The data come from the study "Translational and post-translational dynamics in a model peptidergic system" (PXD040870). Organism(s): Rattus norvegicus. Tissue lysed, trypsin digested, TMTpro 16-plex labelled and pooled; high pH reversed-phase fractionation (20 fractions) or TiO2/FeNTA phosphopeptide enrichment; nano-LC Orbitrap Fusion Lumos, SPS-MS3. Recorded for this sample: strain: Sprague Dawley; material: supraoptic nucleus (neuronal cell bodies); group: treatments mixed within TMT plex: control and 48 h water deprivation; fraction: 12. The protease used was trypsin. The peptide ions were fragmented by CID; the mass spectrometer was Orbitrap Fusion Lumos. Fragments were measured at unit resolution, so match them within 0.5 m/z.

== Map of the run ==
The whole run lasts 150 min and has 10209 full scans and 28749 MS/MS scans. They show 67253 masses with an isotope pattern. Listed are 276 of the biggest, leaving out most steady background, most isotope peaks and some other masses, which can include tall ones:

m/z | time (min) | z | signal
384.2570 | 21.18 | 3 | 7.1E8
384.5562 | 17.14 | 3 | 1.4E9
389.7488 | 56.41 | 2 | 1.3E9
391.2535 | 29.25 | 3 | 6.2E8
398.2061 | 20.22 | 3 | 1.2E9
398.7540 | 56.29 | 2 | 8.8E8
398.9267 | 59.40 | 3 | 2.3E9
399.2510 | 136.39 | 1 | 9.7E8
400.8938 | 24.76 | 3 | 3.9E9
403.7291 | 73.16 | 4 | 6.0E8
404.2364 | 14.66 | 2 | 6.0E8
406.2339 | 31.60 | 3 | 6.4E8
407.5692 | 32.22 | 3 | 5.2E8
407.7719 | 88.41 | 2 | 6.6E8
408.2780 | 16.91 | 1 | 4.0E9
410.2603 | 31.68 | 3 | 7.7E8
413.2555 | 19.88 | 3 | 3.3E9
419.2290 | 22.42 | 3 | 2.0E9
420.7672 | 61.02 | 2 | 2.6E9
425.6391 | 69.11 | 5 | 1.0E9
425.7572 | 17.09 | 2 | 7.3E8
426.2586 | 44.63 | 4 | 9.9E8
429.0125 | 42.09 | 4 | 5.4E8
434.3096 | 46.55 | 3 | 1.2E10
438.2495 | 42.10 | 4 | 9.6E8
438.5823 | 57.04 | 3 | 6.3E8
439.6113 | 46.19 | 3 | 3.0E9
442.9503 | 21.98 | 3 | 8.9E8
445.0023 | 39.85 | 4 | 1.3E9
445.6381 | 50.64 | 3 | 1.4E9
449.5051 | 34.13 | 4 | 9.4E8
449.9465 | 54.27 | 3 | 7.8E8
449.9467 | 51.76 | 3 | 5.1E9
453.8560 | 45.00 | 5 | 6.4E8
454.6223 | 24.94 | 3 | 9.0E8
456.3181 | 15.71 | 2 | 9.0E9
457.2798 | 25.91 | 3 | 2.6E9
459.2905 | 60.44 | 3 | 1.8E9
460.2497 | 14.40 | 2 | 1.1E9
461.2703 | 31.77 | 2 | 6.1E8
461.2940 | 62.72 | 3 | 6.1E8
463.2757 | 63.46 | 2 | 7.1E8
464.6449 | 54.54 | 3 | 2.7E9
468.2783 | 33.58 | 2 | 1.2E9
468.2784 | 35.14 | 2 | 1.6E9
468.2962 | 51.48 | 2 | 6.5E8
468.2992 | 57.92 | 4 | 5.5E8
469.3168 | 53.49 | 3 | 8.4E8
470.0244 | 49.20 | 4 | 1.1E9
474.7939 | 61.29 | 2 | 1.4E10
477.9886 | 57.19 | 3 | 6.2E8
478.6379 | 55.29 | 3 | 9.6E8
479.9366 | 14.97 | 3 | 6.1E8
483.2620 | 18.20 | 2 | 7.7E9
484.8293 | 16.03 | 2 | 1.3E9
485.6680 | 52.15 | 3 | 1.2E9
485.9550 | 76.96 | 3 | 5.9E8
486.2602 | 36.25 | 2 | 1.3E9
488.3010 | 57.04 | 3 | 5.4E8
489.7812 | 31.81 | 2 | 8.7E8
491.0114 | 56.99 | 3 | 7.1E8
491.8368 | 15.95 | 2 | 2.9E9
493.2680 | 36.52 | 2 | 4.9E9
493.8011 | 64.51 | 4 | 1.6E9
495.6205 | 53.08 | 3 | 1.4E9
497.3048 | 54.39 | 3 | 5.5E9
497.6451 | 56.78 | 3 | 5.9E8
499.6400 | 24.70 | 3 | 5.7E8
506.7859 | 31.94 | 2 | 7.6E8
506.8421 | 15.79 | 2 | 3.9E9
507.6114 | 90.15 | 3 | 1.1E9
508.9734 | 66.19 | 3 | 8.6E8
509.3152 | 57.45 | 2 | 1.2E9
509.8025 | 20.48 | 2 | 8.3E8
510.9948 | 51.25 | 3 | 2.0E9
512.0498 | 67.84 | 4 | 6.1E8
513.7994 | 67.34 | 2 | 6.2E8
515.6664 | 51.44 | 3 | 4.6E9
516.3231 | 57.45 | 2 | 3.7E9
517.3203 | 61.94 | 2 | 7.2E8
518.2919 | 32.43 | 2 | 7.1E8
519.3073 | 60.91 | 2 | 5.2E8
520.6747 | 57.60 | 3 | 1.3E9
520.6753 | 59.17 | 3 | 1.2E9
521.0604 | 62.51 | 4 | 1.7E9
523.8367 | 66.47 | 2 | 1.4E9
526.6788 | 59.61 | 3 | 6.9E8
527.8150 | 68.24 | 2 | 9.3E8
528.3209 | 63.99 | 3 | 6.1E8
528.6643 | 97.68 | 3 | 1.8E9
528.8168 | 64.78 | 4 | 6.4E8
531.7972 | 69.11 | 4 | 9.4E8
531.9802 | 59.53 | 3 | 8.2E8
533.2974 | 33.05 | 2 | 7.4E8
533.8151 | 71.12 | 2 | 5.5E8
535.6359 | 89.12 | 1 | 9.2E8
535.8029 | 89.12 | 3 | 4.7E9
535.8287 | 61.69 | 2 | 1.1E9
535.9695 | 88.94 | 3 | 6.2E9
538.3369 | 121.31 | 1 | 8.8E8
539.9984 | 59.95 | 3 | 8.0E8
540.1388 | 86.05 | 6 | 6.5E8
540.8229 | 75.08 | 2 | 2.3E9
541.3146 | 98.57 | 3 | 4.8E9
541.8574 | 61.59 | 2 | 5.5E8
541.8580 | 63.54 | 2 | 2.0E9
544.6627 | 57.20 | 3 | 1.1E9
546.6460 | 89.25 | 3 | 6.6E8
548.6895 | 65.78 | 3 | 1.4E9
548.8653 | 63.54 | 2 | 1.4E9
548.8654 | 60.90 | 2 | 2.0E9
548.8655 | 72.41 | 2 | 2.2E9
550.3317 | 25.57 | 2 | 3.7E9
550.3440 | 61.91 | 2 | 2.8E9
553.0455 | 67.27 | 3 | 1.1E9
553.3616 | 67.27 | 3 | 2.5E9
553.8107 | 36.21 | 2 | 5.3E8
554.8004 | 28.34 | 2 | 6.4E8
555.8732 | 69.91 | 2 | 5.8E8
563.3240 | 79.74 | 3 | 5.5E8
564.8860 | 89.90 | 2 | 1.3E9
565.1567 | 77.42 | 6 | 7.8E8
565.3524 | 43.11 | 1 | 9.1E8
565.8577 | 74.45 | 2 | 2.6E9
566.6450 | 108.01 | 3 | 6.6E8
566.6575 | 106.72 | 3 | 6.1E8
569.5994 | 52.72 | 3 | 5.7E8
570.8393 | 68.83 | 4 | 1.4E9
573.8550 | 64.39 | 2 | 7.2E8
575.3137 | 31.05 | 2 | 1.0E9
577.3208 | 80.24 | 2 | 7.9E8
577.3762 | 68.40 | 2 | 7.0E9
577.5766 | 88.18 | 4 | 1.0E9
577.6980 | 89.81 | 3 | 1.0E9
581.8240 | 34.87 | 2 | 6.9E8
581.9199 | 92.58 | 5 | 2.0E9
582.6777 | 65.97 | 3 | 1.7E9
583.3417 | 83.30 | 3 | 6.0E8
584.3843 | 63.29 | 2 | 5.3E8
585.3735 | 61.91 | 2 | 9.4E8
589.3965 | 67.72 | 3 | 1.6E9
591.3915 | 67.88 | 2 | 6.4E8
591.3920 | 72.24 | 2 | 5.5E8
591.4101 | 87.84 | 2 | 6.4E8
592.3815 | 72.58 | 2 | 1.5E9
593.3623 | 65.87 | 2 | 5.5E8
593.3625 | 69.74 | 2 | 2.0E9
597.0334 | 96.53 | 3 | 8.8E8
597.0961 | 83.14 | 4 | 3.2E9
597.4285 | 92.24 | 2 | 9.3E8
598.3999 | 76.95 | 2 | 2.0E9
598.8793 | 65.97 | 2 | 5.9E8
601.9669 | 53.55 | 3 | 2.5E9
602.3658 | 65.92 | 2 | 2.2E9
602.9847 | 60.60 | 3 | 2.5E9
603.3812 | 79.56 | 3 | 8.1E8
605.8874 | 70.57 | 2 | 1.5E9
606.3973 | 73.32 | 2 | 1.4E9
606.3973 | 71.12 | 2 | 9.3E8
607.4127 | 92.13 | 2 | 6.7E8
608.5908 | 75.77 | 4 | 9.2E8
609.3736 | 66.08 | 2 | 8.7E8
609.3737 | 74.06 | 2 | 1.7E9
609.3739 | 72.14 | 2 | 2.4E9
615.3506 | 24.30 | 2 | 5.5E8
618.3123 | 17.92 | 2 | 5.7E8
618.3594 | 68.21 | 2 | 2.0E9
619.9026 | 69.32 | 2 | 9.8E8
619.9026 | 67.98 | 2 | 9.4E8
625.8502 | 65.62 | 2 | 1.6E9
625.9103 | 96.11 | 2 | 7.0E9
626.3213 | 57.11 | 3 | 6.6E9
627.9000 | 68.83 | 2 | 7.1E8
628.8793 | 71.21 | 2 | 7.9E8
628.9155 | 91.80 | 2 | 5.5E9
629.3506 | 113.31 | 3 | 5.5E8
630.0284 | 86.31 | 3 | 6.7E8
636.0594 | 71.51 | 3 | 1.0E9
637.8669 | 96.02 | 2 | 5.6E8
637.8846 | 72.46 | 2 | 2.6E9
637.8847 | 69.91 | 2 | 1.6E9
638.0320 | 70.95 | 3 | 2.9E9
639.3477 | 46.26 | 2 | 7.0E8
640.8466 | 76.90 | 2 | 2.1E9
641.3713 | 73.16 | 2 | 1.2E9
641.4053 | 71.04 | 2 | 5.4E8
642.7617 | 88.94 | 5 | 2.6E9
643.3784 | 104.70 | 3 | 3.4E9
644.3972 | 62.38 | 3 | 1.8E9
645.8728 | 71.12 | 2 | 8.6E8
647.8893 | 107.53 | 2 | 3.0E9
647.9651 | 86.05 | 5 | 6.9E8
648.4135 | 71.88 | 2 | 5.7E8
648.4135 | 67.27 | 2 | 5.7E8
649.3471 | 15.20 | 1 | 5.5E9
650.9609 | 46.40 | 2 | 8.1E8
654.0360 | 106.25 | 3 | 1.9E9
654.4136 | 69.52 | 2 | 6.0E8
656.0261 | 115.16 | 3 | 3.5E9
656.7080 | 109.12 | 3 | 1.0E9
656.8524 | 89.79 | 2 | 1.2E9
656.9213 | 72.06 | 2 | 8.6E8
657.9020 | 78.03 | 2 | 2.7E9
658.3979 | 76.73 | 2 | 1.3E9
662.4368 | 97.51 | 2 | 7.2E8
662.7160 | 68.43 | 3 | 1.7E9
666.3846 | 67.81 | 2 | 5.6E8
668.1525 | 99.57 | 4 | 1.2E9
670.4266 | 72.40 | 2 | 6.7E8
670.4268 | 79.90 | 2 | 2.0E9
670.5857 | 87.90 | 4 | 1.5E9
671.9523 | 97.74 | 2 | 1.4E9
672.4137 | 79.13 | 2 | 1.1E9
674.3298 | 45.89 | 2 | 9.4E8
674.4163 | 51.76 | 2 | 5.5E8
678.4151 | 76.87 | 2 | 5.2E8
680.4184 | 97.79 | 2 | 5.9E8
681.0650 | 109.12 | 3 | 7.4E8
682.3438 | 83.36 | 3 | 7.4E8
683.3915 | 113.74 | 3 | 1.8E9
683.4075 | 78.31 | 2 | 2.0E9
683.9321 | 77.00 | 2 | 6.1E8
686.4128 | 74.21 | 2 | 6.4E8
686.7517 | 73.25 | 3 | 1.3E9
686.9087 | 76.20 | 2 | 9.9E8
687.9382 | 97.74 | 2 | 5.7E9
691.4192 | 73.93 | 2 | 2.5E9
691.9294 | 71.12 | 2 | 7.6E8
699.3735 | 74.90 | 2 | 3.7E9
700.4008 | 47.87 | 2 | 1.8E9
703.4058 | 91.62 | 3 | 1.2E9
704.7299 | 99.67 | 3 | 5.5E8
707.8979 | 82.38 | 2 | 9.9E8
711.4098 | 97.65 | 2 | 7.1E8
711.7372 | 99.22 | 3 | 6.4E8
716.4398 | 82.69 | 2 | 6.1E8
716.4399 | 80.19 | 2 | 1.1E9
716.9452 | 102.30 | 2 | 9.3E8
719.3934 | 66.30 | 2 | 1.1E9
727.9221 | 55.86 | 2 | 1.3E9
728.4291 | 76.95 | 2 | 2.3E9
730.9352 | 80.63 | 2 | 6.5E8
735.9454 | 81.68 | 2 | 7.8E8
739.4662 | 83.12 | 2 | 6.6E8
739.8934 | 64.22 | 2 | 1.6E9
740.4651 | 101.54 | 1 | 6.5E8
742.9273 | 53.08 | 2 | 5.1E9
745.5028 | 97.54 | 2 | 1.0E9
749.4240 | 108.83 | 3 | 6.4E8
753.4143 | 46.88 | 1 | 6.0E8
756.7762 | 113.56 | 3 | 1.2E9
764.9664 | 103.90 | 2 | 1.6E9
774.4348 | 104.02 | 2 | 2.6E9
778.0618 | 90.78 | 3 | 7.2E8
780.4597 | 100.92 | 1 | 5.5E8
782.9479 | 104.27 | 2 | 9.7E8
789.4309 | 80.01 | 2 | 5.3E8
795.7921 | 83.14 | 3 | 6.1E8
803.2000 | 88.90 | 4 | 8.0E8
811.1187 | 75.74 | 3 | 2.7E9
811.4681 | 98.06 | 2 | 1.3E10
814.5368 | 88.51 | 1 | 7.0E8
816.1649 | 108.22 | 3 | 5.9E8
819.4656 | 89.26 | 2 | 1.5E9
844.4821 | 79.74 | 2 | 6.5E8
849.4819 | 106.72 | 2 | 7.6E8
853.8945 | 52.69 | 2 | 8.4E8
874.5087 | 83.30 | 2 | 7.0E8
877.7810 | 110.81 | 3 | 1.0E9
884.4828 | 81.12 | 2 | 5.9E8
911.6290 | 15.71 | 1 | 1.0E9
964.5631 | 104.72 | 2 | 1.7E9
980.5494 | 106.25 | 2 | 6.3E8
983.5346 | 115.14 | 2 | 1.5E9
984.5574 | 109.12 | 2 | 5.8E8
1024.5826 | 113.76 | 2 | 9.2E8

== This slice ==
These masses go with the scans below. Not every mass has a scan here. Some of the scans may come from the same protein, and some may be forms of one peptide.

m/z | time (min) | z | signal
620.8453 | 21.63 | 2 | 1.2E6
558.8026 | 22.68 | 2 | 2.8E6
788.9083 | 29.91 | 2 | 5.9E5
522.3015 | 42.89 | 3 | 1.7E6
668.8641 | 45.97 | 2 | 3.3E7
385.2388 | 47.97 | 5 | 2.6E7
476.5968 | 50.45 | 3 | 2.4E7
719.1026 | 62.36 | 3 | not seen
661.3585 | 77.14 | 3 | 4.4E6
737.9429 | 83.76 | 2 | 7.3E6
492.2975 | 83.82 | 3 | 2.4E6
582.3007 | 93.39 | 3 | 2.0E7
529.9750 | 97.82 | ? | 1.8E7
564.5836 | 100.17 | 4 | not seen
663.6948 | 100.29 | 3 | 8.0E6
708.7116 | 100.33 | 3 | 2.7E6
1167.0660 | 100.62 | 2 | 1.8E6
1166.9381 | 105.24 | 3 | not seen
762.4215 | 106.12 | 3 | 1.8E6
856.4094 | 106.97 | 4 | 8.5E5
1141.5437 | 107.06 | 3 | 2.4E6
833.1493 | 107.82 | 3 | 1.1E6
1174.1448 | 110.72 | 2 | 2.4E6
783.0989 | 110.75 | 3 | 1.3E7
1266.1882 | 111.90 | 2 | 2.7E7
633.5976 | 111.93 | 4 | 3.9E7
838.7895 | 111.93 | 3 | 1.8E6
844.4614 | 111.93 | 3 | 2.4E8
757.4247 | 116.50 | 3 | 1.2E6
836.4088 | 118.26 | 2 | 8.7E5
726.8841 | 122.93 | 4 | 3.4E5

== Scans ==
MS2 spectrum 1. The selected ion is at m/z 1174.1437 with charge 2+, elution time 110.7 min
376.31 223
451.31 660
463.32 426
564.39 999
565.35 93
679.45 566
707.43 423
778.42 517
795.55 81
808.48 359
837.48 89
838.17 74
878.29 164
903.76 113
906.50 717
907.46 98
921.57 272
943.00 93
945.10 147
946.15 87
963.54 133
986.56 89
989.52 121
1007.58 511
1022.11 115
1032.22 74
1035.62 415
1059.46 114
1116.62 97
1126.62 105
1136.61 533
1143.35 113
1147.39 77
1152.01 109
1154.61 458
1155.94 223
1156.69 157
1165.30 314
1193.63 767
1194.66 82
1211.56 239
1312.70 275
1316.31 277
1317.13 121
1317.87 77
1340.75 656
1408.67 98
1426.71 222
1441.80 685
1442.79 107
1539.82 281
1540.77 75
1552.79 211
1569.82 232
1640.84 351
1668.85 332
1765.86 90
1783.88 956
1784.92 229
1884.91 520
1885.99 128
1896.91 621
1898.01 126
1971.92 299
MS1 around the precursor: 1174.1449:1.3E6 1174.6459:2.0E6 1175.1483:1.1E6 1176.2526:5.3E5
Matches:
1) (+304.21)-ASPFAQTFGTNLEDIK(+304.21) 0.99
Matched peaks:
  564.39 y2
  1783.88 b14
  1193.63 y8
  906.50 b6
  1441.80 y10
  451.31 y1
  1340.75 y9
  1896.91 b15
  679.45 y3
  1136.61 y7
  1884.91 y14
  778.42 b5
  1007.58 b7
  1154.61 b8
  463.32 b2
  707.43 b4
  1035.62 y6
  808.48 y4
  1640.84 y12
  1668.85 b13
  1165.30 prec-H2O(2+)
  1971.92 y15
  1539.82 b12
  1312.70 b10
  921.57 y5
  1211.56 b9
  1569.82 y11
  1784.92 b14 13C
  376.31 b1
  1426.71 b11
  1552.79 y11-NH3
  1885.99 y14 13C
  1898.01 b15 13C
  989.52 b7-H2O
  1442.79 y10 13C
  1126.62 a8
  907.46 b6 13C
  1408.67 b11-H2O
  943.00 y14(2+)
  565.35 y2 13C
  1765.86 b14-H2O
  986.56 y15(2+)
  1194.66 y8 13C
  1540.77 b12 13C

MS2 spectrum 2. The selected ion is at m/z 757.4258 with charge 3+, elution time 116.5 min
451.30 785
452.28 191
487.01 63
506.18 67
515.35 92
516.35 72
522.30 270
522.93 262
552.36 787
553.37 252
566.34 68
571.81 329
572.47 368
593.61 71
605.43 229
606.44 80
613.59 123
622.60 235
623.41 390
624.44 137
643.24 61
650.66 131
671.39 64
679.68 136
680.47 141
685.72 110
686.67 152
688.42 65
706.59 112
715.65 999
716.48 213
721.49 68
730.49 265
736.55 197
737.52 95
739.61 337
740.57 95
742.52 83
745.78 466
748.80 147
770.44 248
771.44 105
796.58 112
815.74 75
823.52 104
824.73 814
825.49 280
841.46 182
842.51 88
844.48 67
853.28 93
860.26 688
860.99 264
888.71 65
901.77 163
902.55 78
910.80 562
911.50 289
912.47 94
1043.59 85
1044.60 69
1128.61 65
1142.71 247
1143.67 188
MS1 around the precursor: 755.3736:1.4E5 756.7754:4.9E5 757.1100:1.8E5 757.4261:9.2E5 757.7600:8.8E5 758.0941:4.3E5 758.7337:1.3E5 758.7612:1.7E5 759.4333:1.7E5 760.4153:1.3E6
Matches:
1) (+304.21)-PISLEQAVTDAAM(+15.99)ATK(+304.21) 0.99
Matched peaks:
  715.65 b11(2+)
  824.73 b13(2+)
  552.36 y2
  451.30 y1
  860.26 b14(2+)
  910.80 b15(2+)
  623.41 y3
  571.81 b8(2+)
  553.37 y2 13C
  770.44 y4
  1142.71 b8
  622.60 b9(2+)
  605.43 y3-H2O or y9-H2O(2+)
  452.28 y1 13C
  1143.67 b8 13C
  841.46 y5
  624.44 y3 13C
  706.59 b11-H2O(2+)
  771.44 y4 13C
  823.52 y5-H2O
  912.47 y6
  515.35 b2
  842.51 y5 13C
  1043.59 b7
  1044.60 b7 13C
  844.48 b5
  1128.61 y8

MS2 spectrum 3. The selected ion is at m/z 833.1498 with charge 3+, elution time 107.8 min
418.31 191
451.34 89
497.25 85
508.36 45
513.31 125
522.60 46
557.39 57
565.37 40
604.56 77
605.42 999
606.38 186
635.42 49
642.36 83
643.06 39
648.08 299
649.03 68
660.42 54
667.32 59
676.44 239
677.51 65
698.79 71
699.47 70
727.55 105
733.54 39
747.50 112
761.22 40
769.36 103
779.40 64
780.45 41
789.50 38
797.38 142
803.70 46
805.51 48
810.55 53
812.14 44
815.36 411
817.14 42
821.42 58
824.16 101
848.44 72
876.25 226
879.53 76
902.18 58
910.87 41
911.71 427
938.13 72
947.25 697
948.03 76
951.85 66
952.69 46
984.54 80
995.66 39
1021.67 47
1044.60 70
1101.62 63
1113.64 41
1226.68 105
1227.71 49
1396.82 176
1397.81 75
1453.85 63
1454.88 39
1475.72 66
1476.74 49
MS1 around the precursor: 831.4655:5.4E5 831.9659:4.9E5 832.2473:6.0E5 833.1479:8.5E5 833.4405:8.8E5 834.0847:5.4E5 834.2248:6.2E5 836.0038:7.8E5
Matches:
1) (+304.21)-LPGEGNAGLLGLGPEAAAPGK(+304.21) 0.99
Matched peaks:
  605.42 y3
  947.25 b18(2+)
  911.71 b17(2+)
  676.44 y4
  876.25 b16(2+)
  418.31 b1
  606.38 y3 13C
  1396.82 b12
  747.50 y5
  1226.68 b10
  727.55 b13(2+)
  451.34 y1
  497.25 b2-H2O
  642.36 b11(2+)
  1397.81 b12 13C
  938.13 b18-H2O(2+)
  1044.60 y8
  677.51 y4 13C
  1453.85 b13
  1101.62 y9
  1227.71 b10 13C
  508.36 y2
  1113.64 b9
  1454.88 b13 13C
  995.66 b19(2+)

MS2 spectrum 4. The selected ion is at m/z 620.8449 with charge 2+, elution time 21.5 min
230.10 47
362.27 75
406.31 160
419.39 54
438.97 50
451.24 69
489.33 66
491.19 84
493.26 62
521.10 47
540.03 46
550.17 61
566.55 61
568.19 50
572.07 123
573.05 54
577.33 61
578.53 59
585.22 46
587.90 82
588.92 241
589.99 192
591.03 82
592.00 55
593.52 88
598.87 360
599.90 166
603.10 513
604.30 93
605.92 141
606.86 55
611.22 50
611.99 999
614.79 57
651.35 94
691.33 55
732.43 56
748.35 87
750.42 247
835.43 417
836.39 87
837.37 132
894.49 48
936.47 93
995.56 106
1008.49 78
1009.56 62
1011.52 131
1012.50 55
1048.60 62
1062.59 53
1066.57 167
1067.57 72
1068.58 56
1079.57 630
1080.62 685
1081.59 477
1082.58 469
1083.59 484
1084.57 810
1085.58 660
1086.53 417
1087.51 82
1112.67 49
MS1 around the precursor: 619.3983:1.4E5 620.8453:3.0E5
Matches:
1) (+304.21)-TSGTVSGTAR 0.99
Matched peaks:
  611.99 prec-H2O(2+)
  835.43 y9
  750.42 b5
  1066.57 b9
  406.31 b1
  837.37 b6
  995.56 b8
  651.35 b4
  836.39 y9 13C
  748.35 y8
  491.19 y5
  1067.57 b9 13C
  493.26 b2
  1048.60 b9-H2O
  550.17 b3
  732.43 b5-H2O
  691.33 y7
  894.49 b7

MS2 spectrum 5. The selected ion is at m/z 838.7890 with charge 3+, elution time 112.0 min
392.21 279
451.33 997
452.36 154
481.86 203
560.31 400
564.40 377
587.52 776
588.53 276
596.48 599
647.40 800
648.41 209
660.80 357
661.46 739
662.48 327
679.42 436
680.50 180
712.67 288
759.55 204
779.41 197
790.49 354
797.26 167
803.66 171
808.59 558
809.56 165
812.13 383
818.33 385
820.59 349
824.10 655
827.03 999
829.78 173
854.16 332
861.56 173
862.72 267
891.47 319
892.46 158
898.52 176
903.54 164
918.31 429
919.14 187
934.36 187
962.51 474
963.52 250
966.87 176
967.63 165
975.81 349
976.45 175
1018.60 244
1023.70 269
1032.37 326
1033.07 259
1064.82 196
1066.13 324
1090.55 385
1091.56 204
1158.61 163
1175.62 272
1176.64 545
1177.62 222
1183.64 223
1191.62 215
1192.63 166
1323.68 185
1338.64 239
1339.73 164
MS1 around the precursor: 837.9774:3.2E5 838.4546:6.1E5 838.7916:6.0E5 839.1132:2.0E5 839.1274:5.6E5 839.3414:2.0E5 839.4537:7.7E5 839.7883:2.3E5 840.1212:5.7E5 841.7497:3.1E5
Against scan 1, this peptide measures about 167.07 Da heavier. Shared peaks include scan 1's y1, y2, y3 and y4.
Matches:
1) (+304.21)-SPASPFAQTFGTN(-17.03)LEDIK(+304.21) 0.75
Matched peaks:
  451.33 y1
  647.40 b4
  587.52 b9-H2O(2+)
  596.48 b9(2+)
  808.59 y4
  1176.64 y8
  962.51 b7
  679.42 y3
  918.31 b15(2+)
  560.31 b3
  1090.55 b8
  564.40 y2
  975.81 b16(2+)
  854.16 b14(2+)
  1032.37 b17(2+)
  891.47 b6
  392.21 b1
  1023.70 b17-H2O(2+)
  963.52 b7 13C
  1018.60 y6
  1338.64 b10
  1177.62 y8 13C
  1191.62 b9
  648.41 b4 13C
  1091.56 b8 13C
  934.36 y14(2+)
  1323.68 y9
  680.50 y3 13C
  797.26 b13(2+)
  1192.63 b9 13C
  809.56 y4 13C
  1339.73 b10 13C
  903.54 y5-H2O
  1158.61 y8-H2O
  892.46 b6 13C
  452.36 y1 13C

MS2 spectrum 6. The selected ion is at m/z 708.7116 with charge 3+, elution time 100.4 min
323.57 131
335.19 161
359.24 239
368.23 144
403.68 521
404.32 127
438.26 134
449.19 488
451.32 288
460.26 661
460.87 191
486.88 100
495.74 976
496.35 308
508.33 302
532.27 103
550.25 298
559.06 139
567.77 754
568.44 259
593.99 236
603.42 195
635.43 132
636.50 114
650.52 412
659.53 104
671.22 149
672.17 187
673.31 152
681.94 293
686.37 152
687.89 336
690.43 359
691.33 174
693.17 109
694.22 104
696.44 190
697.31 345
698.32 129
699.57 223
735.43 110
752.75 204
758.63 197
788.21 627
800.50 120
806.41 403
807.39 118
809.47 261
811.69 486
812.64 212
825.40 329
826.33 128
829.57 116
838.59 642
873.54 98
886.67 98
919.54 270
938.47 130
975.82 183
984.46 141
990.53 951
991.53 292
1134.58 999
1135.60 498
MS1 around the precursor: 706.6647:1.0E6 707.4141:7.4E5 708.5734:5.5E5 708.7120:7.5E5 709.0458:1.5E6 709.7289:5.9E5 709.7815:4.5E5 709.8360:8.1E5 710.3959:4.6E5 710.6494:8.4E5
Matches:
1) (+304.21)-SGQSAALAPVLQFTNC(+57.02)R 0.99
Matched peaks:
  1134.58 y9
  495.74 b8(2+)
  990.53 b8
  567.77 y9(2+)
  838.59 y15(2+) or b14(2+)
  788.21 b13(2+)
  1135.60 y9 13C
  449.19 y3
  650.52 b11(2+)
  806.41 b6
  697.31 y5
  825.40 y6
  550.25 y4
  991.53 b8 13C
  919.54 b7
  593.99 b10(2+)
  603.42 y10(2+)
  975.82 b16(2+)
  335.19 y2
  938.47 y7
  698.32 y5 13C
  826.33 y6 13C
  829.57 b14-H2O(2+) or y15-H2O(2+)
  735.43 b5
  532.27 y4-H2O
  486.88 b8-H2O(2+)
  886.67 b15-H2O(2+)

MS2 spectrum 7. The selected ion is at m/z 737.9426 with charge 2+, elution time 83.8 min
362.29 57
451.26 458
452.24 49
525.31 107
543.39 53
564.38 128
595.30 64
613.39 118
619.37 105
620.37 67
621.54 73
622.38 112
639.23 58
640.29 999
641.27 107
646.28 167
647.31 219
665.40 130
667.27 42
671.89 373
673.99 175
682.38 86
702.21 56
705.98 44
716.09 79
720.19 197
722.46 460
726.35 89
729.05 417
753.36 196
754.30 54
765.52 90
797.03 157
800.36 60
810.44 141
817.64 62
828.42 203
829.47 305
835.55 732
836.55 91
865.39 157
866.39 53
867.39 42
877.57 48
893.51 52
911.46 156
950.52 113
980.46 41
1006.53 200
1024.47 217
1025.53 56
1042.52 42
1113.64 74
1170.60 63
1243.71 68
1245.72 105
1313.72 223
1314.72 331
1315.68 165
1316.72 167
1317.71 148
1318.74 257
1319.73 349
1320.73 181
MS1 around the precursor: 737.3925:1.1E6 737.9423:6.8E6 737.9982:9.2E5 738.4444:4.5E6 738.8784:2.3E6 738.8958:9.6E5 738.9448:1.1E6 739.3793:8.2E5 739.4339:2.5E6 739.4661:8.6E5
Matches:
1) (+304.21)-GYDIGTIK(+304.21) 0.99
Matched peaks:
  640.29 b3
  835.55 y5
  722.46 y4
  451.26 y1
  729.05 prec-H2O(2+)
  1024.47 b7
  1006.53 b7-H2O
  753.36 b4
  911.46 b6
  810.44 b5
  665.40 y3
  564.38 y2
  950.52 y6
  622.38 b3-H2O
  641.27 b3 13C
  525.31 b2
  836.55 y5 13C
  1113.64 y7
  817.64 y5-H2O
  362.29 b1
  1025.53 b7 13C
  754.30 b4 13C
  893.51 b6-H2O
  452.24 y1 13C

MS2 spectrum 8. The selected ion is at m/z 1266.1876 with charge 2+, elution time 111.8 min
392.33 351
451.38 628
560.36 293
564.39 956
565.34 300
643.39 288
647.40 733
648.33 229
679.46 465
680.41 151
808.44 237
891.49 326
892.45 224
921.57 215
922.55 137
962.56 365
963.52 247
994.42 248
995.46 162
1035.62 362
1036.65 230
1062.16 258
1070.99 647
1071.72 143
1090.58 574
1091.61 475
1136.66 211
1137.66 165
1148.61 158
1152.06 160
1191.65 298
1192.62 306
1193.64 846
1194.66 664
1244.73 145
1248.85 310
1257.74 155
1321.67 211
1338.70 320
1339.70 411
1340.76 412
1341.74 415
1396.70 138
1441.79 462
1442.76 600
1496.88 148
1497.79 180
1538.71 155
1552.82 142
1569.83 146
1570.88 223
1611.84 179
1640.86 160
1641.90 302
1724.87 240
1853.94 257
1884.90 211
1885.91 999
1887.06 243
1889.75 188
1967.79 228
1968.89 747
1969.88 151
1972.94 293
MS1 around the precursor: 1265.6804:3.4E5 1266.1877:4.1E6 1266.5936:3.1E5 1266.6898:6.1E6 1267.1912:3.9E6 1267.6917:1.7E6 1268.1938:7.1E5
Relative to scan 1, the neutral mass is about 184.09 Da heavier. Shared peaks include that scan's y6, y7, y8, y9, y10, y11, y12 and y14. Moved by the same mass: scan 1's b1 to 560.36 (b3 here), b2 to 647.40 (b4 here), b4 to 891.49 (b6 here), b5 to 962.56 (b7 here), b6 to 1090.58 (b8 here).
Matches:
1) (+304.21)-SPASPFAQTFGTNLEDIK(+304.21) 0.99
Matched peaks:
  564.39 y2
  1193.64 y8
  647.40 b4
  1194.66 y8 13C
  1070.99 y17(2+)
  451.38 y1
  1090.58 b8
  1091.61 b8 13C
  679.46 y3
  1441.79 y10
  1341.74 y9 13C
  1340.76 y9
  962.56 b7
  1035.62 y6
  392.33 b1
  891.49 b6
  1338.70 b10
  565.34 y2 13C
  1191.65 b9
  560.36 b3
  963.52 b7 13C
  808.44 y4
  1036.65 y6 13C
  648.33 b4 13C
  892.45 b6 13C
  921.57 y5
  1321.67 b10-NH3
  1884.90 y14
  1136.66 y7
  1137.66 y7 13C
  1640.86 y12
  680.41 y3 13C
  1496.88 b12
  1569.83 y11
  1552.82 y11-NH3
  922.55 y5 13C

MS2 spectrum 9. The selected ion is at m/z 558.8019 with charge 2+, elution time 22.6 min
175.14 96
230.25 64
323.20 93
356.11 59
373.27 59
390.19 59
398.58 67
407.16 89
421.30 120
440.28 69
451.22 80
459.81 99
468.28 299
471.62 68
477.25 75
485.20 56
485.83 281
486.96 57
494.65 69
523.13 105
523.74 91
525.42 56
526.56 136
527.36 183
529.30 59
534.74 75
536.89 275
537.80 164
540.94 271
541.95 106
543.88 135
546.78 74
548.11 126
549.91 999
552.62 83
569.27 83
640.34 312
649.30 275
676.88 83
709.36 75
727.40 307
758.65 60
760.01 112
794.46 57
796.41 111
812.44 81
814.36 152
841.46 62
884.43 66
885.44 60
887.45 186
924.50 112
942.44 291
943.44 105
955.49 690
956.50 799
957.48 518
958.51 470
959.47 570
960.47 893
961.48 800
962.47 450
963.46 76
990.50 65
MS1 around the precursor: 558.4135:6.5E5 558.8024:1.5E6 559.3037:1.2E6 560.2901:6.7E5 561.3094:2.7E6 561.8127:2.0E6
Matches:
1) (+304.21)-YTASSQR 0.99
Matched peaks:
  549.91 prec-H2O(2+)
  640.34 b3
  727.40 b4
  468.28 b1
  942.44 b6
  649.30 y6
  814.36 b5
  548.11 y5
  924.50 b6-H2O
  796.41 b5-H2O
  943.44 b6 13C
  175.14 y1
  569.27 b2
  477.25 y4
  709.36 b4-H2O
  440.28 a1
  390.19 y3

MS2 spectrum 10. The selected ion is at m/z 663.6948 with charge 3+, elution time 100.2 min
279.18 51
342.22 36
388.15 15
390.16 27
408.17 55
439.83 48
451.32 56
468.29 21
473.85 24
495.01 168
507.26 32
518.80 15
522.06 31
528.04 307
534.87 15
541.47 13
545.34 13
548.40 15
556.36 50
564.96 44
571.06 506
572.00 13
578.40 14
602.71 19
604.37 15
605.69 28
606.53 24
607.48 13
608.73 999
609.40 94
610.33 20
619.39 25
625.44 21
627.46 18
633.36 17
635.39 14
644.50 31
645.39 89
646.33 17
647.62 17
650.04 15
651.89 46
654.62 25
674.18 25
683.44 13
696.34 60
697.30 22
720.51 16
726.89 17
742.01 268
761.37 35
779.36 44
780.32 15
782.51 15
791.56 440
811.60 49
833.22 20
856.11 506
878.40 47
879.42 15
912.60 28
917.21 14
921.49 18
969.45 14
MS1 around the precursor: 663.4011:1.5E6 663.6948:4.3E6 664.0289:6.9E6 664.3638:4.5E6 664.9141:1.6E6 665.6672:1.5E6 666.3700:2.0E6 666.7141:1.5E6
Matches:
1) (+304.21)-ESEEVGDK(+304.21)VELF 0.99
Matched peaks:
  856.11 b10(2+)
  791.56 b9(2+)
  528.04 y6(2+)
  742.01 b8(2+)
  408.17 y3
  279.18 y2
  556.36 y7(2+)
  878.40 b5
  779.36 b4
  761.37 b4-H2O
  507.26 y4
  912.60 b11(2+)
  468.29 b6(2+)
  780.32 b4 13C
  879.42 b5 13C

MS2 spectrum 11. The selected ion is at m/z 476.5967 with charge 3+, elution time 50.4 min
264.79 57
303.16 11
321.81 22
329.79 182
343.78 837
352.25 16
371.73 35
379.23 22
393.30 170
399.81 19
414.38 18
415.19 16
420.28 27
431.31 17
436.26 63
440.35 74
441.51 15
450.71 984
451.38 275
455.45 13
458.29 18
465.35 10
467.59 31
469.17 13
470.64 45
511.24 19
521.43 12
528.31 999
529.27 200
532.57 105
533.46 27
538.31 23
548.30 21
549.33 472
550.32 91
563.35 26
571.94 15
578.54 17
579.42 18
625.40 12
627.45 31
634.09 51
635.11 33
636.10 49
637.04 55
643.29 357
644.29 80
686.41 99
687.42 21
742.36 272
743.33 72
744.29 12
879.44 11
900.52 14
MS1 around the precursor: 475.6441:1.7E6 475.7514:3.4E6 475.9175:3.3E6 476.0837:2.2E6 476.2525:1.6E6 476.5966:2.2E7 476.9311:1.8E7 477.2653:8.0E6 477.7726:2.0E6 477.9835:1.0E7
Matches:
1) (+304.21)-MLHVDPQQR 0.99
Matched peaks:
  528.31 y4
  450.71 b5(2+)
  343.78 b3(2+)
  549.33 b2
  643.29 y5
  742.36 y6
  529.27 y4 13C
  393.30 b4(2+)
  686.41 b3
  550.32 b2 13C
  644.29 y5 13C
  440.35 y7(2+)
  743.33 y6 13C
  436.26 b1
  264.79 y4(2+)
  470.64 prec-H2O(3+)
  371.73 y6(2+)
  627.45 b8(2+)
  563.35 b7(2+)
  687.42 b3 13C
  900.52 b5
  879.44 y7

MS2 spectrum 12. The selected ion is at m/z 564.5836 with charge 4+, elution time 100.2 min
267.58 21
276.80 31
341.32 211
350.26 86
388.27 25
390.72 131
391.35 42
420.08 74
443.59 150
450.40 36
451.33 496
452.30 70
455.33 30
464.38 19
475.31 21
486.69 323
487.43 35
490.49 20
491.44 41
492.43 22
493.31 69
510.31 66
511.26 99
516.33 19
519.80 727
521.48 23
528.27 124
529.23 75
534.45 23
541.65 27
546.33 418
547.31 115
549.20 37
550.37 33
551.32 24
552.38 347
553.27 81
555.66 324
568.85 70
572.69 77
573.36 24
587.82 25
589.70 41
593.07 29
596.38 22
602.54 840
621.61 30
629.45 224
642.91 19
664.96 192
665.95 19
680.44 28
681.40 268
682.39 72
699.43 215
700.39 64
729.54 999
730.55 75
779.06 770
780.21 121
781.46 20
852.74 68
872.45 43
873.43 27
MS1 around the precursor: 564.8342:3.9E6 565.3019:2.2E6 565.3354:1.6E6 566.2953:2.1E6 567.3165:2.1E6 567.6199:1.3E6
Matches:
1) (+304.21)-DK(+304.21)EYLAEVFTK(+304.21) 0.99
Matched peaks:
  729.54 b7(2+)
  779.06 b8(2+)
  451.33 y1
  552.38 y2
  681.40 y3-H2O
  629.45 b5(2+)
  699.43 y3
  664.96 b6(2+)
  350.26 y3(2+)
  553.27 y2 13C
  452.30 y1 13C
  700.39 y3 13C

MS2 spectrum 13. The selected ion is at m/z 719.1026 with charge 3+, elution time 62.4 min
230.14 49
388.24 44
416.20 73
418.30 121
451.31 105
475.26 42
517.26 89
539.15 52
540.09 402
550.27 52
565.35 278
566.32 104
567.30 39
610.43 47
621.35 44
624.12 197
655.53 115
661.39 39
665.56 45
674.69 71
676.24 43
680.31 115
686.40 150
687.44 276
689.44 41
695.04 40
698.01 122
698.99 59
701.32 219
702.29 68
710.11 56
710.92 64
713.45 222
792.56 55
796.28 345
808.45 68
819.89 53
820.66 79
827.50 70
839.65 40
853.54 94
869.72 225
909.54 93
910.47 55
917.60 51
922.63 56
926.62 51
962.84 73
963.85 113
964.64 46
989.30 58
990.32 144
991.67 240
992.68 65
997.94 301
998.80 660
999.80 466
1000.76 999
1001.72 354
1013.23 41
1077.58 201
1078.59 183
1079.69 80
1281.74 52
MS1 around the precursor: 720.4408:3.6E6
Matches:
1) (+304.21)-IVK(+304.21)EPATQDNK(+304.21) 0.99
Matched peaks:
  540.09 b4(2+)
  796.28 b9(2+)
  565.35 y2
  869.72 y10(2+)
  713.45 prec-H2O(3+)
  1077.58 y7
  624.12 b6(2+)
  418.30 b1
  680.31 y3
  451.31 y1
  566.32 y2 13C
  909.54 y5
  517.26 b2
  808.45 y4
  910.47 y5 13C
  819.89 y9(2+)
  665.56 b7-H2O(2+)

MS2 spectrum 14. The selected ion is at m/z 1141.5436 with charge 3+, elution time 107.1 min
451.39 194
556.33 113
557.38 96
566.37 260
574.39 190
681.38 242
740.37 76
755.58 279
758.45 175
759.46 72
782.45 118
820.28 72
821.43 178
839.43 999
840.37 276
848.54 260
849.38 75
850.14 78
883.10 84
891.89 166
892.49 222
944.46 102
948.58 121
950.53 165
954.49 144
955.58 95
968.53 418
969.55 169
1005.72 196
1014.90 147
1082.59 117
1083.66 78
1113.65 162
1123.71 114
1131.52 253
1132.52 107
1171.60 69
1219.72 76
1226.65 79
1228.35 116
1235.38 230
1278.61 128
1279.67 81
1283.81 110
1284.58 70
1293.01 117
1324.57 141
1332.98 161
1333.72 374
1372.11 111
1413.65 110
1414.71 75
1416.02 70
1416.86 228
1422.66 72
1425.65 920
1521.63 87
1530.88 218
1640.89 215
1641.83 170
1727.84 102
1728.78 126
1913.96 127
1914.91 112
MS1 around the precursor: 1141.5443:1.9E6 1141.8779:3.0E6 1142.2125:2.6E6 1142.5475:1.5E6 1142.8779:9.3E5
Matches:
1) YTVPLPSPVQDSENLSGESGSFYEGTDDK(+304.21) 0.99
Matched peaks:
  839.43 y5
  1425.65 y24(2+)
  968.53 y6
  755.58 y11(2+) or b14-H2O(2+)
  840.37 y5 13C
  848.54 y13(2+)
  566.37 y2
  1131.52 y7
  681.38 y3
  1235.38 y20(2+)
  1640.89 b15
  1005.72 y16(2+)
  451.39 y1
  574.39 b5
  758.45 b7
  1641.83 b15 13C
  969.55 y6 13C
  891.89 y14(2+)
  950.53 y6-H2O
  1113.65 y18(2+)
  1332.98 y22(2+)
  954.49 b9
  1278.61 y8
  1913.96 b18
  1728.78 b16 13C
  948.58 y15(2+) or b18-H2O(2+)
  782.45 y4
  1293.01 b24(2+)
  1082.59 b10
  1228.35 b23(2+)
  556.33 b5-H2O
  1914.91 b18 13C
  1372.11 b26(2+)
  1413.65 b13
  1283.81 b24-H2O(2+)
  1132.52 y7 13C
  1727.84 b16
  955.58 b9 13C
  883.10 y14-H2O(2+)
  1279.67 y8 13C
  1083.66 b10 13C
  740.37 b7-H2O
  1414.71 b13 13C
  759.46 b7 13C
  1422.66 y10

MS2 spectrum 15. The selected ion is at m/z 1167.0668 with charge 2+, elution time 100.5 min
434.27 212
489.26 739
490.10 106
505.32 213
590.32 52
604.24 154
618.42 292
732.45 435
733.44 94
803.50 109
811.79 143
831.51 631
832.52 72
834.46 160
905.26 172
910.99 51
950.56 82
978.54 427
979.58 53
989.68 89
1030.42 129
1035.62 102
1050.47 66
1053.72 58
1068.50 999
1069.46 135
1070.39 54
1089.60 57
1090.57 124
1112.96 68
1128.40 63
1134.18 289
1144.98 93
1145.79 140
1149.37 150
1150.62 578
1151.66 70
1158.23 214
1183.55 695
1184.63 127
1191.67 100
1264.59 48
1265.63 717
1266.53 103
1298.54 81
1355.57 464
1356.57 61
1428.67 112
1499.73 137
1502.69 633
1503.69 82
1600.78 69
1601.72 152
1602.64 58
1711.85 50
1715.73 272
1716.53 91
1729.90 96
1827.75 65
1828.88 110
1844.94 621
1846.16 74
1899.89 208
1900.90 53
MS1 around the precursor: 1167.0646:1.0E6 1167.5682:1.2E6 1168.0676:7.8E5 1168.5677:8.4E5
Matches:
1) (+304.21)-EALNVFGDDYATEDGTGVR 0.99
Matched peaks:
  1068.50 y10
  489.26 y5
  1265.63 b9
  1183.55 y11
  1502.69 y14
  831.51 b5
  1844.94 b14
  1150.62 b8
  1355.57 y13
  732.45 b4
  978.54 b6
  618.42 b3
  1715.73 y16
  1158.23 prec-H2O(2+)
  505.32 b2
  434.27 b1
  1899.89 y18
  834.46 y8
  604.24 y6
  1601.72 y15
  1499.73 b11
  1069.46 y10 13C
  1184.63 y11 13C
  1428.67 b10
  1828.88 y17
  803.50 a5
  490.10 y5 13C
  1266.53 b9 13C
  1035.62 b7
  1729.90 b13
  1716.53 y16 13C
  950.56 a6 or y18(2+)
  1503.69 y14 13C
  1298.54 y12
  832.52 b5 13C
  1151.66 b8 13C
  1600.78 b12
  1050.47 y10-H2O
  1827.75 b14-NH3
  1356.57 y13 13C
  1602.64 y15 13C
  979.58 b6 13C
  1900.90 y18 13C
  590.32 a3
  1711.85 b13-H2O

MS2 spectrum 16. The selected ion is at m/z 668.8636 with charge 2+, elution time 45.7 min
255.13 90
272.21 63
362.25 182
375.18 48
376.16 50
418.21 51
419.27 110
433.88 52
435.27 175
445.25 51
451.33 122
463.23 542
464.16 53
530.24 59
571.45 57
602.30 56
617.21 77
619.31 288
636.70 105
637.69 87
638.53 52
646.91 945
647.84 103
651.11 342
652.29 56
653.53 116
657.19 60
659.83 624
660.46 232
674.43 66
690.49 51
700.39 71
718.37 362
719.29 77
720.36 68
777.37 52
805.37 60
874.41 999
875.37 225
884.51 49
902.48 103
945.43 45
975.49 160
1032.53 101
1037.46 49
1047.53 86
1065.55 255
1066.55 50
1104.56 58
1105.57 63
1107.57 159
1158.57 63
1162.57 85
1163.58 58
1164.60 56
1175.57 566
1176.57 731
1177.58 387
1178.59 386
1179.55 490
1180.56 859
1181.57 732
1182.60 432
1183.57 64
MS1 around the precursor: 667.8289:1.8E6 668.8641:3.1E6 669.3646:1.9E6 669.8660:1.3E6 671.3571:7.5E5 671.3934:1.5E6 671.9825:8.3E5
Matches:
1) (+304.21)-GTPGTPSYPR 0.99
Matched peaks:
  874.41 y8
  659.83 prec-H2O(2+)
  463.23 b2
  718.37 b5
  619.31 y5
  1065.55 b8
  875.37 y8 13C
  362.25 b1
  435.27 y3 or a2
  975.49 y9
  902.48 b7
  255.13 y2-NH3
  1047.53 b8-H2O
  1162.57 b9
  617.21 b4
  719.29 b5 13C
  700.39 b5-H2O
  272.21 y2
  1163.58 b9 13C
  602.30 y5-NH3
  464.16 b2 13C
  777.37 y7
  418.21 y3-NH3
  445.25 b2-H2O
  690.49 a5
  1066.55 b8 13C
  884.51 b7-H2O

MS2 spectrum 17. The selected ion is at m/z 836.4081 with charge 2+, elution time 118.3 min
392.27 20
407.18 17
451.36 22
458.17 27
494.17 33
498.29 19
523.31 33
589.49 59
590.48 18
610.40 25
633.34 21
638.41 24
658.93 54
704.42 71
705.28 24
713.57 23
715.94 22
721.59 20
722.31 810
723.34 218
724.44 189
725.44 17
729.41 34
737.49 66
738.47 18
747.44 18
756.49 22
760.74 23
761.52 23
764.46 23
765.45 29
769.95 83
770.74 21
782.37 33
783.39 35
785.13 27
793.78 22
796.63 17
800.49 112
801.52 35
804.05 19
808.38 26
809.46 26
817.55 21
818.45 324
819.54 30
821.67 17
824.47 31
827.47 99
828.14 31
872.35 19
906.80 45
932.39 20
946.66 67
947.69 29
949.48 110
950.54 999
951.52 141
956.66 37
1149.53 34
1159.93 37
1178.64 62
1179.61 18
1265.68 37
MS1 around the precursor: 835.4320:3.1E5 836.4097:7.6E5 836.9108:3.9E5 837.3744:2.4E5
Matches:
1) (+304.21)-SMSINLPMSC(+57.02)LD 0.99
Matched peaks:
  950.54 b6
  722.31 y6
  951.52 b6 13C
  949.48 y8
  827.47 prec-H2O(2+)
  1178.64 b8
  1265.68 b9
  1149.53 y10
  494.17 y4
  523.31 b2
  809.46 a5
  610.40 b3
  392.27 b1
  1179.61 b8 13C
  407.18 y3

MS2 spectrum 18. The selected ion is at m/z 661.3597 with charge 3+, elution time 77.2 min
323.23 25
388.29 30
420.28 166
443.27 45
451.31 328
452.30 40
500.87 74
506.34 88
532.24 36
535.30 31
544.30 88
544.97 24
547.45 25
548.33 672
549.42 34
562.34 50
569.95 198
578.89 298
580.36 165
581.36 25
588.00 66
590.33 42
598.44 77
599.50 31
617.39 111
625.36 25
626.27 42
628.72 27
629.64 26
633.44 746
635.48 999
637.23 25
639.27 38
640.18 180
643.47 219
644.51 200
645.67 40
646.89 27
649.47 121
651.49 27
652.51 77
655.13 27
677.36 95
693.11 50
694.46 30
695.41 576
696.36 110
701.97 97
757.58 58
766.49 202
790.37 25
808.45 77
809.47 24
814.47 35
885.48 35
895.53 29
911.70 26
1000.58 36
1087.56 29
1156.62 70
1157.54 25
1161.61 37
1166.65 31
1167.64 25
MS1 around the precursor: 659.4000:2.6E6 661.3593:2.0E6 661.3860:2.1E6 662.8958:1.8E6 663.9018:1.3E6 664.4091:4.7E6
Matches:
1) (+304.21)-PPVSEADSSIDEK(+304.21) 0.99
Matched peaks:
  635.48 b10-H2O(2+)
  695.41 y3
  451.31 y1
  578.89 b9-H2O(2+)
  766.49 b12(2+)
  580.36 y2
  649.47 y9(2+)
  696.36 y3 13C
  701.97 b11(2+)
  677.36 y3-H2O
  544.30 b8(2+)
  808.45 y4
  598.44 b3
  500.87 b7(2+)
  1156.62 b9-H2O
  562.34 y2-H2O
  443.27 b6(2+)
  452.30 y1 13C
  1000.58 b7
  885.48 b6
  814.47 b5
  599.50 b3 13C
  895.53 y5
  1087.56 b8
  581.36 y2 13C
  1157.54 b9-H2O 13C
  809.47 y4 13C

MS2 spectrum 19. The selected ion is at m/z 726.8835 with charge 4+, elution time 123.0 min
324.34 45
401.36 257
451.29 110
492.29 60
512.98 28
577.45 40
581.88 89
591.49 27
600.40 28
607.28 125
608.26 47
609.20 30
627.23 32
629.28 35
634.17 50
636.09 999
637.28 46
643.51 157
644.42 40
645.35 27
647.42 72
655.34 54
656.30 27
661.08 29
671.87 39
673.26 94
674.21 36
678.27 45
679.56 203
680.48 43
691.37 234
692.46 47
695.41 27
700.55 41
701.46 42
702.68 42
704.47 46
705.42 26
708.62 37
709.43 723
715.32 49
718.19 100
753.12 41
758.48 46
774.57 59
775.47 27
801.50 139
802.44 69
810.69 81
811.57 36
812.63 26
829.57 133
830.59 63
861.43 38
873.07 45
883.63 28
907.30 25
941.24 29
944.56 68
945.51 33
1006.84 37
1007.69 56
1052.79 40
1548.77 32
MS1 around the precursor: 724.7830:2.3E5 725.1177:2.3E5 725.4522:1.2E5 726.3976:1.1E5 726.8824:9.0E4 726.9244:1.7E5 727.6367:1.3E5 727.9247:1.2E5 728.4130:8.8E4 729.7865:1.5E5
Matches:
1) (+304.21)-LQAEDYNFDFPVSC(+57.02)LPGPVK(+304.21) 0.99
Matched peaks:
  401.36 y5(2+)
  679.56 y10(2+)
  643.51 b8(2+)
  801.50 y5
  451.29 y1
  810.69 y12(2+)
  647.42 y3
  802.44 y5 13C
  774.57 b10(2+)
  704.47 y4
  324.34 y3(2+)
  753.12 y11(2+)
  861.43 b5
  941.24 y14(2+)
  600.40 b3-NH3
  705.42 y4 13C

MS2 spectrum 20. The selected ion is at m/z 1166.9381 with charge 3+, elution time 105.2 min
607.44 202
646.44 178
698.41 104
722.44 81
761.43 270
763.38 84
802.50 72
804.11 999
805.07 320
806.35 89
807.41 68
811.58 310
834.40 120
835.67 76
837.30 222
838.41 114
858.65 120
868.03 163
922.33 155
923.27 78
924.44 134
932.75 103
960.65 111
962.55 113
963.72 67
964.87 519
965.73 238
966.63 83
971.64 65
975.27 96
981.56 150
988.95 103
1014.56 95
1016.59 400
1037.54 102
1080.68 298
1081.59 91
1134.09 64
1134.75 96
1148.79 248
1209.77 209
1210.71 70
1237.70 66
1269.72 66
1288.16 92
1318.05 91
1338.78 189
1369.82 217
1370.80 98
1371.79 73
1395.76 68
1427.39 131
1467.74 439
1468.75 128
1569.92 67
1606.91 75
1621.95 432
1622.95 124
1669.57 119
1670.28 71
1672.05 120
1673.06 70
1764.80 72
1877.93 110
Matches:
1) (+304.21)-LIDDYGVEEEPAELPEGTSLTVDN(+0.98)K(+304.21)R 0.99
Matched peaks:
  1467.74 b10
  1621.95 y12
  1016.59 y16(2+)
  811.58 y12(2+)
  1080.68 b7
  761.43 b4
  1369.82 y22(2+)
  1209.77 b8
  607.44 y2
  1338.78 y9
  646.44 b3
  868.03 y13(2+)
  981.56 b6
  924.44 b5
  1427.39 y23(2+)
  1468.75 b10 13C
  1622.95 y12 13C
  1877.93 b14
  698.41 y10(2+)
  932.75 y14(2+)
  1037.54 y6
  1288.16 y21(2+)
  1081.59 b7 13C
  722.44 y3
  1764.80 b13
  1210.71 b8 13C
  1395.76 y10
  1237.70 y8

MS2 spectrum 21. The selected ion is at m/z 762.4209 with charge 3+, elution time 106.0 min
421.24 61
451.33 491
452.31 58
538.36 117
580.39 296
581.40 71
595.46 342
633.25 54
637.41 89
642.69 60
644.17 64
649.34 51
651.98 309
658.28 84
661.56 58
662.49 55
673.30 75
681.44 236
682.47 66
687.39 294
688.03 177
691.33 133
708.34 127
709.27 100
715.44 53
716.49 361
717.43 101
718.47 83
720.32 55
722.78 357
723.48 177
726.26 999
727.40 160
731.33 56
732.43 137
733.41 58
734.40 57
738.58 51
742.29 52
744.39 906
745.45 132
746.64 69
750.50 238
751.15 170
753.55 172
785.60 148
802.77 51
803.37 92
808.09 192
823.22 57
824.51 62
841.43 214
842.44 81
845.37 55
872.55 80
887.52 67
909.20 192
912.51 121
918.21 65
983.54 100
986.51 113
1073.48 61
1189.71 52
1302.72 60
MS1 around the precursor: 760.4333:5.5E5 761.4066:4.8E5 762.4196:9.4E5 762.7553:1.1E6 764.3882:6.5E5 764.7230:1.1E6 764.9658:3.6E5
Matches:
1) (+304.21)-GQLLPDNFIAAC(+57.02)TEK(+304.21) 0.99
Matched peaks:
  451.33 y1
  716.49 b4
  722.78 b11(2+)
  595.46 b8(2+)
  651.98 b9(2+)
  580.39 y2
  687.39 b10(2+)
  681.44 y3
  841.43 y4
  909.20 b14-H2O(2+)
  785.60 y11(2+)
  912.51 y5
  717.43 b4 13C
  983.54 y6
  803.37 b12(2+)
  842.44 y4 13C
  581.40 y2 13C
  682.47 y3 13C
  918.21 b14(2+)
  824.51 y4-NH3
  421.24 y4(2+)
  1302.72 b9
  452.31 y1 13C
  1189.71 b8

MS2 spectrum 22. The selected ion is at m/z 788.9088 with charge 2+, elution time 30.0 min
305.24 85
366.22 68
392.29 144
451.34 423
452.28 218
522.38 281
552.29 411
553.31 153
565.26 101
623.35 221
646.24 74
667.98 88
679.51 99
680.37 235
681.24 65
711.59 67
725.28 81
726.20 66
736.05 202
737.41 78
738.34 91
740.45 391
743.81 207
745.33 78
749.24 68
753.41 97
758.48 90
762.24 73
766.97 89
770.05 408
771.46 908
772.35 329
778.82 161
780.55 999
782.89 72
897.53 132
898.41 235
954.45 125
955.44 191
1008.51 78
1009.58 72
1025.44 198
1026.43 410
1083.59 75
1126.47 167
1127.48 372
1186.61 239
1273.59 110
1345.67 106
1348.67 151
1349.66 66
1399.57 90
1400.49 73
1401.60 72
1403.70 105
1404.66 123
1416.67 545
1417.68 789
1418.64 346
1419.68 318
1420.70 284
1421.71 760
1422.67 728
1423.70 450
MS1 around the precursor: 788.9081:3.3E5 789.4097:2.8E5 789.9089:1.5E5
Matches:
1) (+304.21)-SC(+57.02)QC(+57.02)NATK(+304.21) 0.99
Matched peaks:
  451.34 y1
  552.29 b2 or y2
  680.37 b3
  623.35 y3
  1025.44 b6
  1126.47 b7
  392.29 b1
  897.53 y5
  954.45 b5
  737.41 y4
  681.24 b3 13C

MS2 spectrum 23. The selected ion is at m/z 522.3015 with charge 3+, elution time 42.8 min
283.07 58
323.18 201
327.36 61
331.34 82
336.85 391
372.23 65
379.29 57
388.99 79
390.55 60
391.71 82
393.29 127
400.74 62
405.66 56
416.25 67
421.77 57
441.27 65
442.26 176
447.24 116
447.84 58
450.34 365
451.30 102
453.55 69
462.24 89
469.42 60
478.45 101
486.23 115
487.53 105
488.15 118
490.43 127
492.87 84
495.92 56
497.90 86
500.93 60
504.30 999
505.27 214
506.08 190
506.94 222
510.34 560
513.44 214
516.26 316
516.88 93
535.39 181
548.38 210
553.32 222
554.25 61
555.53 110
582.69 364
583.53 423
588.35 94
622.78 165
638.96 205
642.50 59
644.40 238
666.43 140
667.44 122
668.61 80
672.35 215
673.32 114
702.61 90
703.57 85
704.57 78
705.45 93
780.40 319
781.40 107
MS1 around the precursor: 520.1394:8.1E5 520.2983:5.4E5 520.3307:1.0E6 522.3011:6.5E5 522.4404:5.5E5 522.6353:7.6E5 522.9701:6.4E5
Matches:
1) (+304.21)-TEHINIHQLR 0.99
Matched peaks:
  336.85 b3(2+)
  450.34 b5(2+)
  780.40 y6
  644.40 a3
  553.32 y4
  506.94 b6(2+)
  672.35 b3
  535.39 b2 or y4-H2O
  666.43 y5
  393.29 b4(2+)
  447.24 y7(2+)
  673.32 b3 13C
  781.40 y6 13C
  416.25 y3
  441.27 b5-H2O(2+)
  554.25 y4 13C

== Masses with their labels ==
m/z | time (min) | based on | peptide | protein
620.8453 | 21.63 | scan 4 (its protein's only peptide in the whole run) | (+304.21)-TSGTVSGTAR | Men1 (rests on one peptide)
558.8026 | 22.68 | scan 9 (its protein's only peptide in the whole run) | (+304.21)-YTASSQR | Large1 (rests on one peptide)
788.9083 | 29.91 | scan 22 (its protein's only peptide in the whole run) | (+304.21)-SC(+57.02)QC(+57.02)NATK(+304.21) | Slc26a2 (rests on one peptide)
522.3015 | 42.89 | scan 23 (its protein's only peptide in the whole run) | (+304.21)-TEHINIHQLR | Hcls1 (rests on one peptide)
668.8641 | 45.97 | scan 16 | (+304.21)-GTPGTPSYPR | Map2
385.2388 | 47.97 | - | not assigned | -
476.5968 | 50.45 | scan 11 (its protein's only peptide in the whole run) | (+304.21)-MLHVDPQQR | Rps6ka2 (rests on one peptide)
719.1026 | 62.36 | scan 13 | (+304.21)-IVK(+304.21)EPATQDNK(+304.21) | Ranbp2
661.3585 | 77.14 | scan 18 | (+304.21)-PPVSEADSSIDEK(+304.21) | Map2
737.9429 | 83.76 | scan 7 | (+304.21)-GYDIGTIK(+304.21) | Oxnad1
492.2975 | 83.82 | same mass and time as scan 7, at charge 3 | (+304.21)-GYDIGTIK(+304.21) | Oxnad1
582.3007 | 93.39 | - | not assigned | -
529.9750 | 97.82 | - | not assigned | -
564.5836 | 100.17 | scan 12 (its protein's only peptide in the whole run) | (+304.21)-DK(+304.21)EYLAEVFTK(+304.21) | Dmac2l (rests on one peptide)
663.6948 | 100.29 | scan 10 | (+304.21)-ESEEVGDK(+304.21)VELF | Map2
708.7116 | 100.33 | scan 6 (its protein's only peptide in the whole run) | (+304.21)-SGQSAALAPVLQFTNC(+57.02)R | Amdhd2 (rests on one peptide)
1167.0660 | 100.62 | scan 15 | (+304.21)-EALNVFGDDYATEDGTGVR | Gale
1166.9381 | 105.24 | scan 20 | (+304.21)-LIDDYGVEEEPAELPEGTSLTVDN(+0.98)K(+304.21)R | Pura
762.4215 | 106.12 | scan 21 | (+304.21)-GQLLPDNFIAAC(+57.02)TEK(+304.21) | Esd
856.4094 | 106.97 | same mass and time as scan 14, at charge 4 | YTVPLPSPVQDSENLSGESGSFYEGTDDK(+304.21) | Map2
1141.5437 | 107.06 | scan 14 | YTVPLPSPVQDSENLSGESGSFYEGTDDK(+304.21) | Map2
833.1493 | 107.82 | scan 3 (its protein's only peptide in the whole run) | (+304.21)-LPGEGNAGLLGLGPEAAAPGK(+304.21) | Brd2 (rests on one peptide)
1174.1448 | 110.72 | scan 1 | (+304.21)-ASPFAQTFGTNLEDIK(+304.21) | Map2
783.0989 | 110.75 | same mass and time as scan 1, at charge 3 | (+304.21)-ASPFAQTFGTNLEDIK(+304.21) | Map2
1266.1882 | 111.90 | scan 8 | (+304.21)-SPASPFAQTFGTNLEDIK(+304.21) | Map2
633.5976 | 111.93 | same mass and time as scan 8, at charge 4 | (+304.21)-SPASPFAQTFGTNLEDIK(+304.21) | Map2
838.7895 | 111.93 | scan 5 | (+304.21)-SPASPFAQTFGTN(-17.03)LEDIK(+304.21) (uncertain) | Map2, if the peptide is right
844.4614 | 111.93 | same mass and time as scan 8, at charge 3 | (+304.21)-SPASPFAQTFGTNLEDIK(+304.21) | Map2
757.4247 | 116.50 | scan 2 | (+304.21)-PISLEQAVTDAAM(+15.99)ATK(+304.21) | Map2
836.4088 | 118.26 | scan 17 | (+304.21)-SMSINLPMSC(+57.02)LD | Map2
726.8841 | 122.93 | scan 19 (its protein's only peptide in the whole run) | (+304.21)-LQAEDYNFDFPVSC(+57.02)LPGPVK(+304.21) | Smpd4 (rests on one peptide)

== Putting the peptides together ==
- Scans 1, 2, 8, 10, 14, 16, 17 and 18: 8 peptides of Microtubule-associated protein 2 (Map2, P15146). These scans cover residues 221-238, 500-515, 702-713, 878-906, 982-993, 1184-1196 and 1621-1630 of its 1861 residues. Scan 5 may belong here too.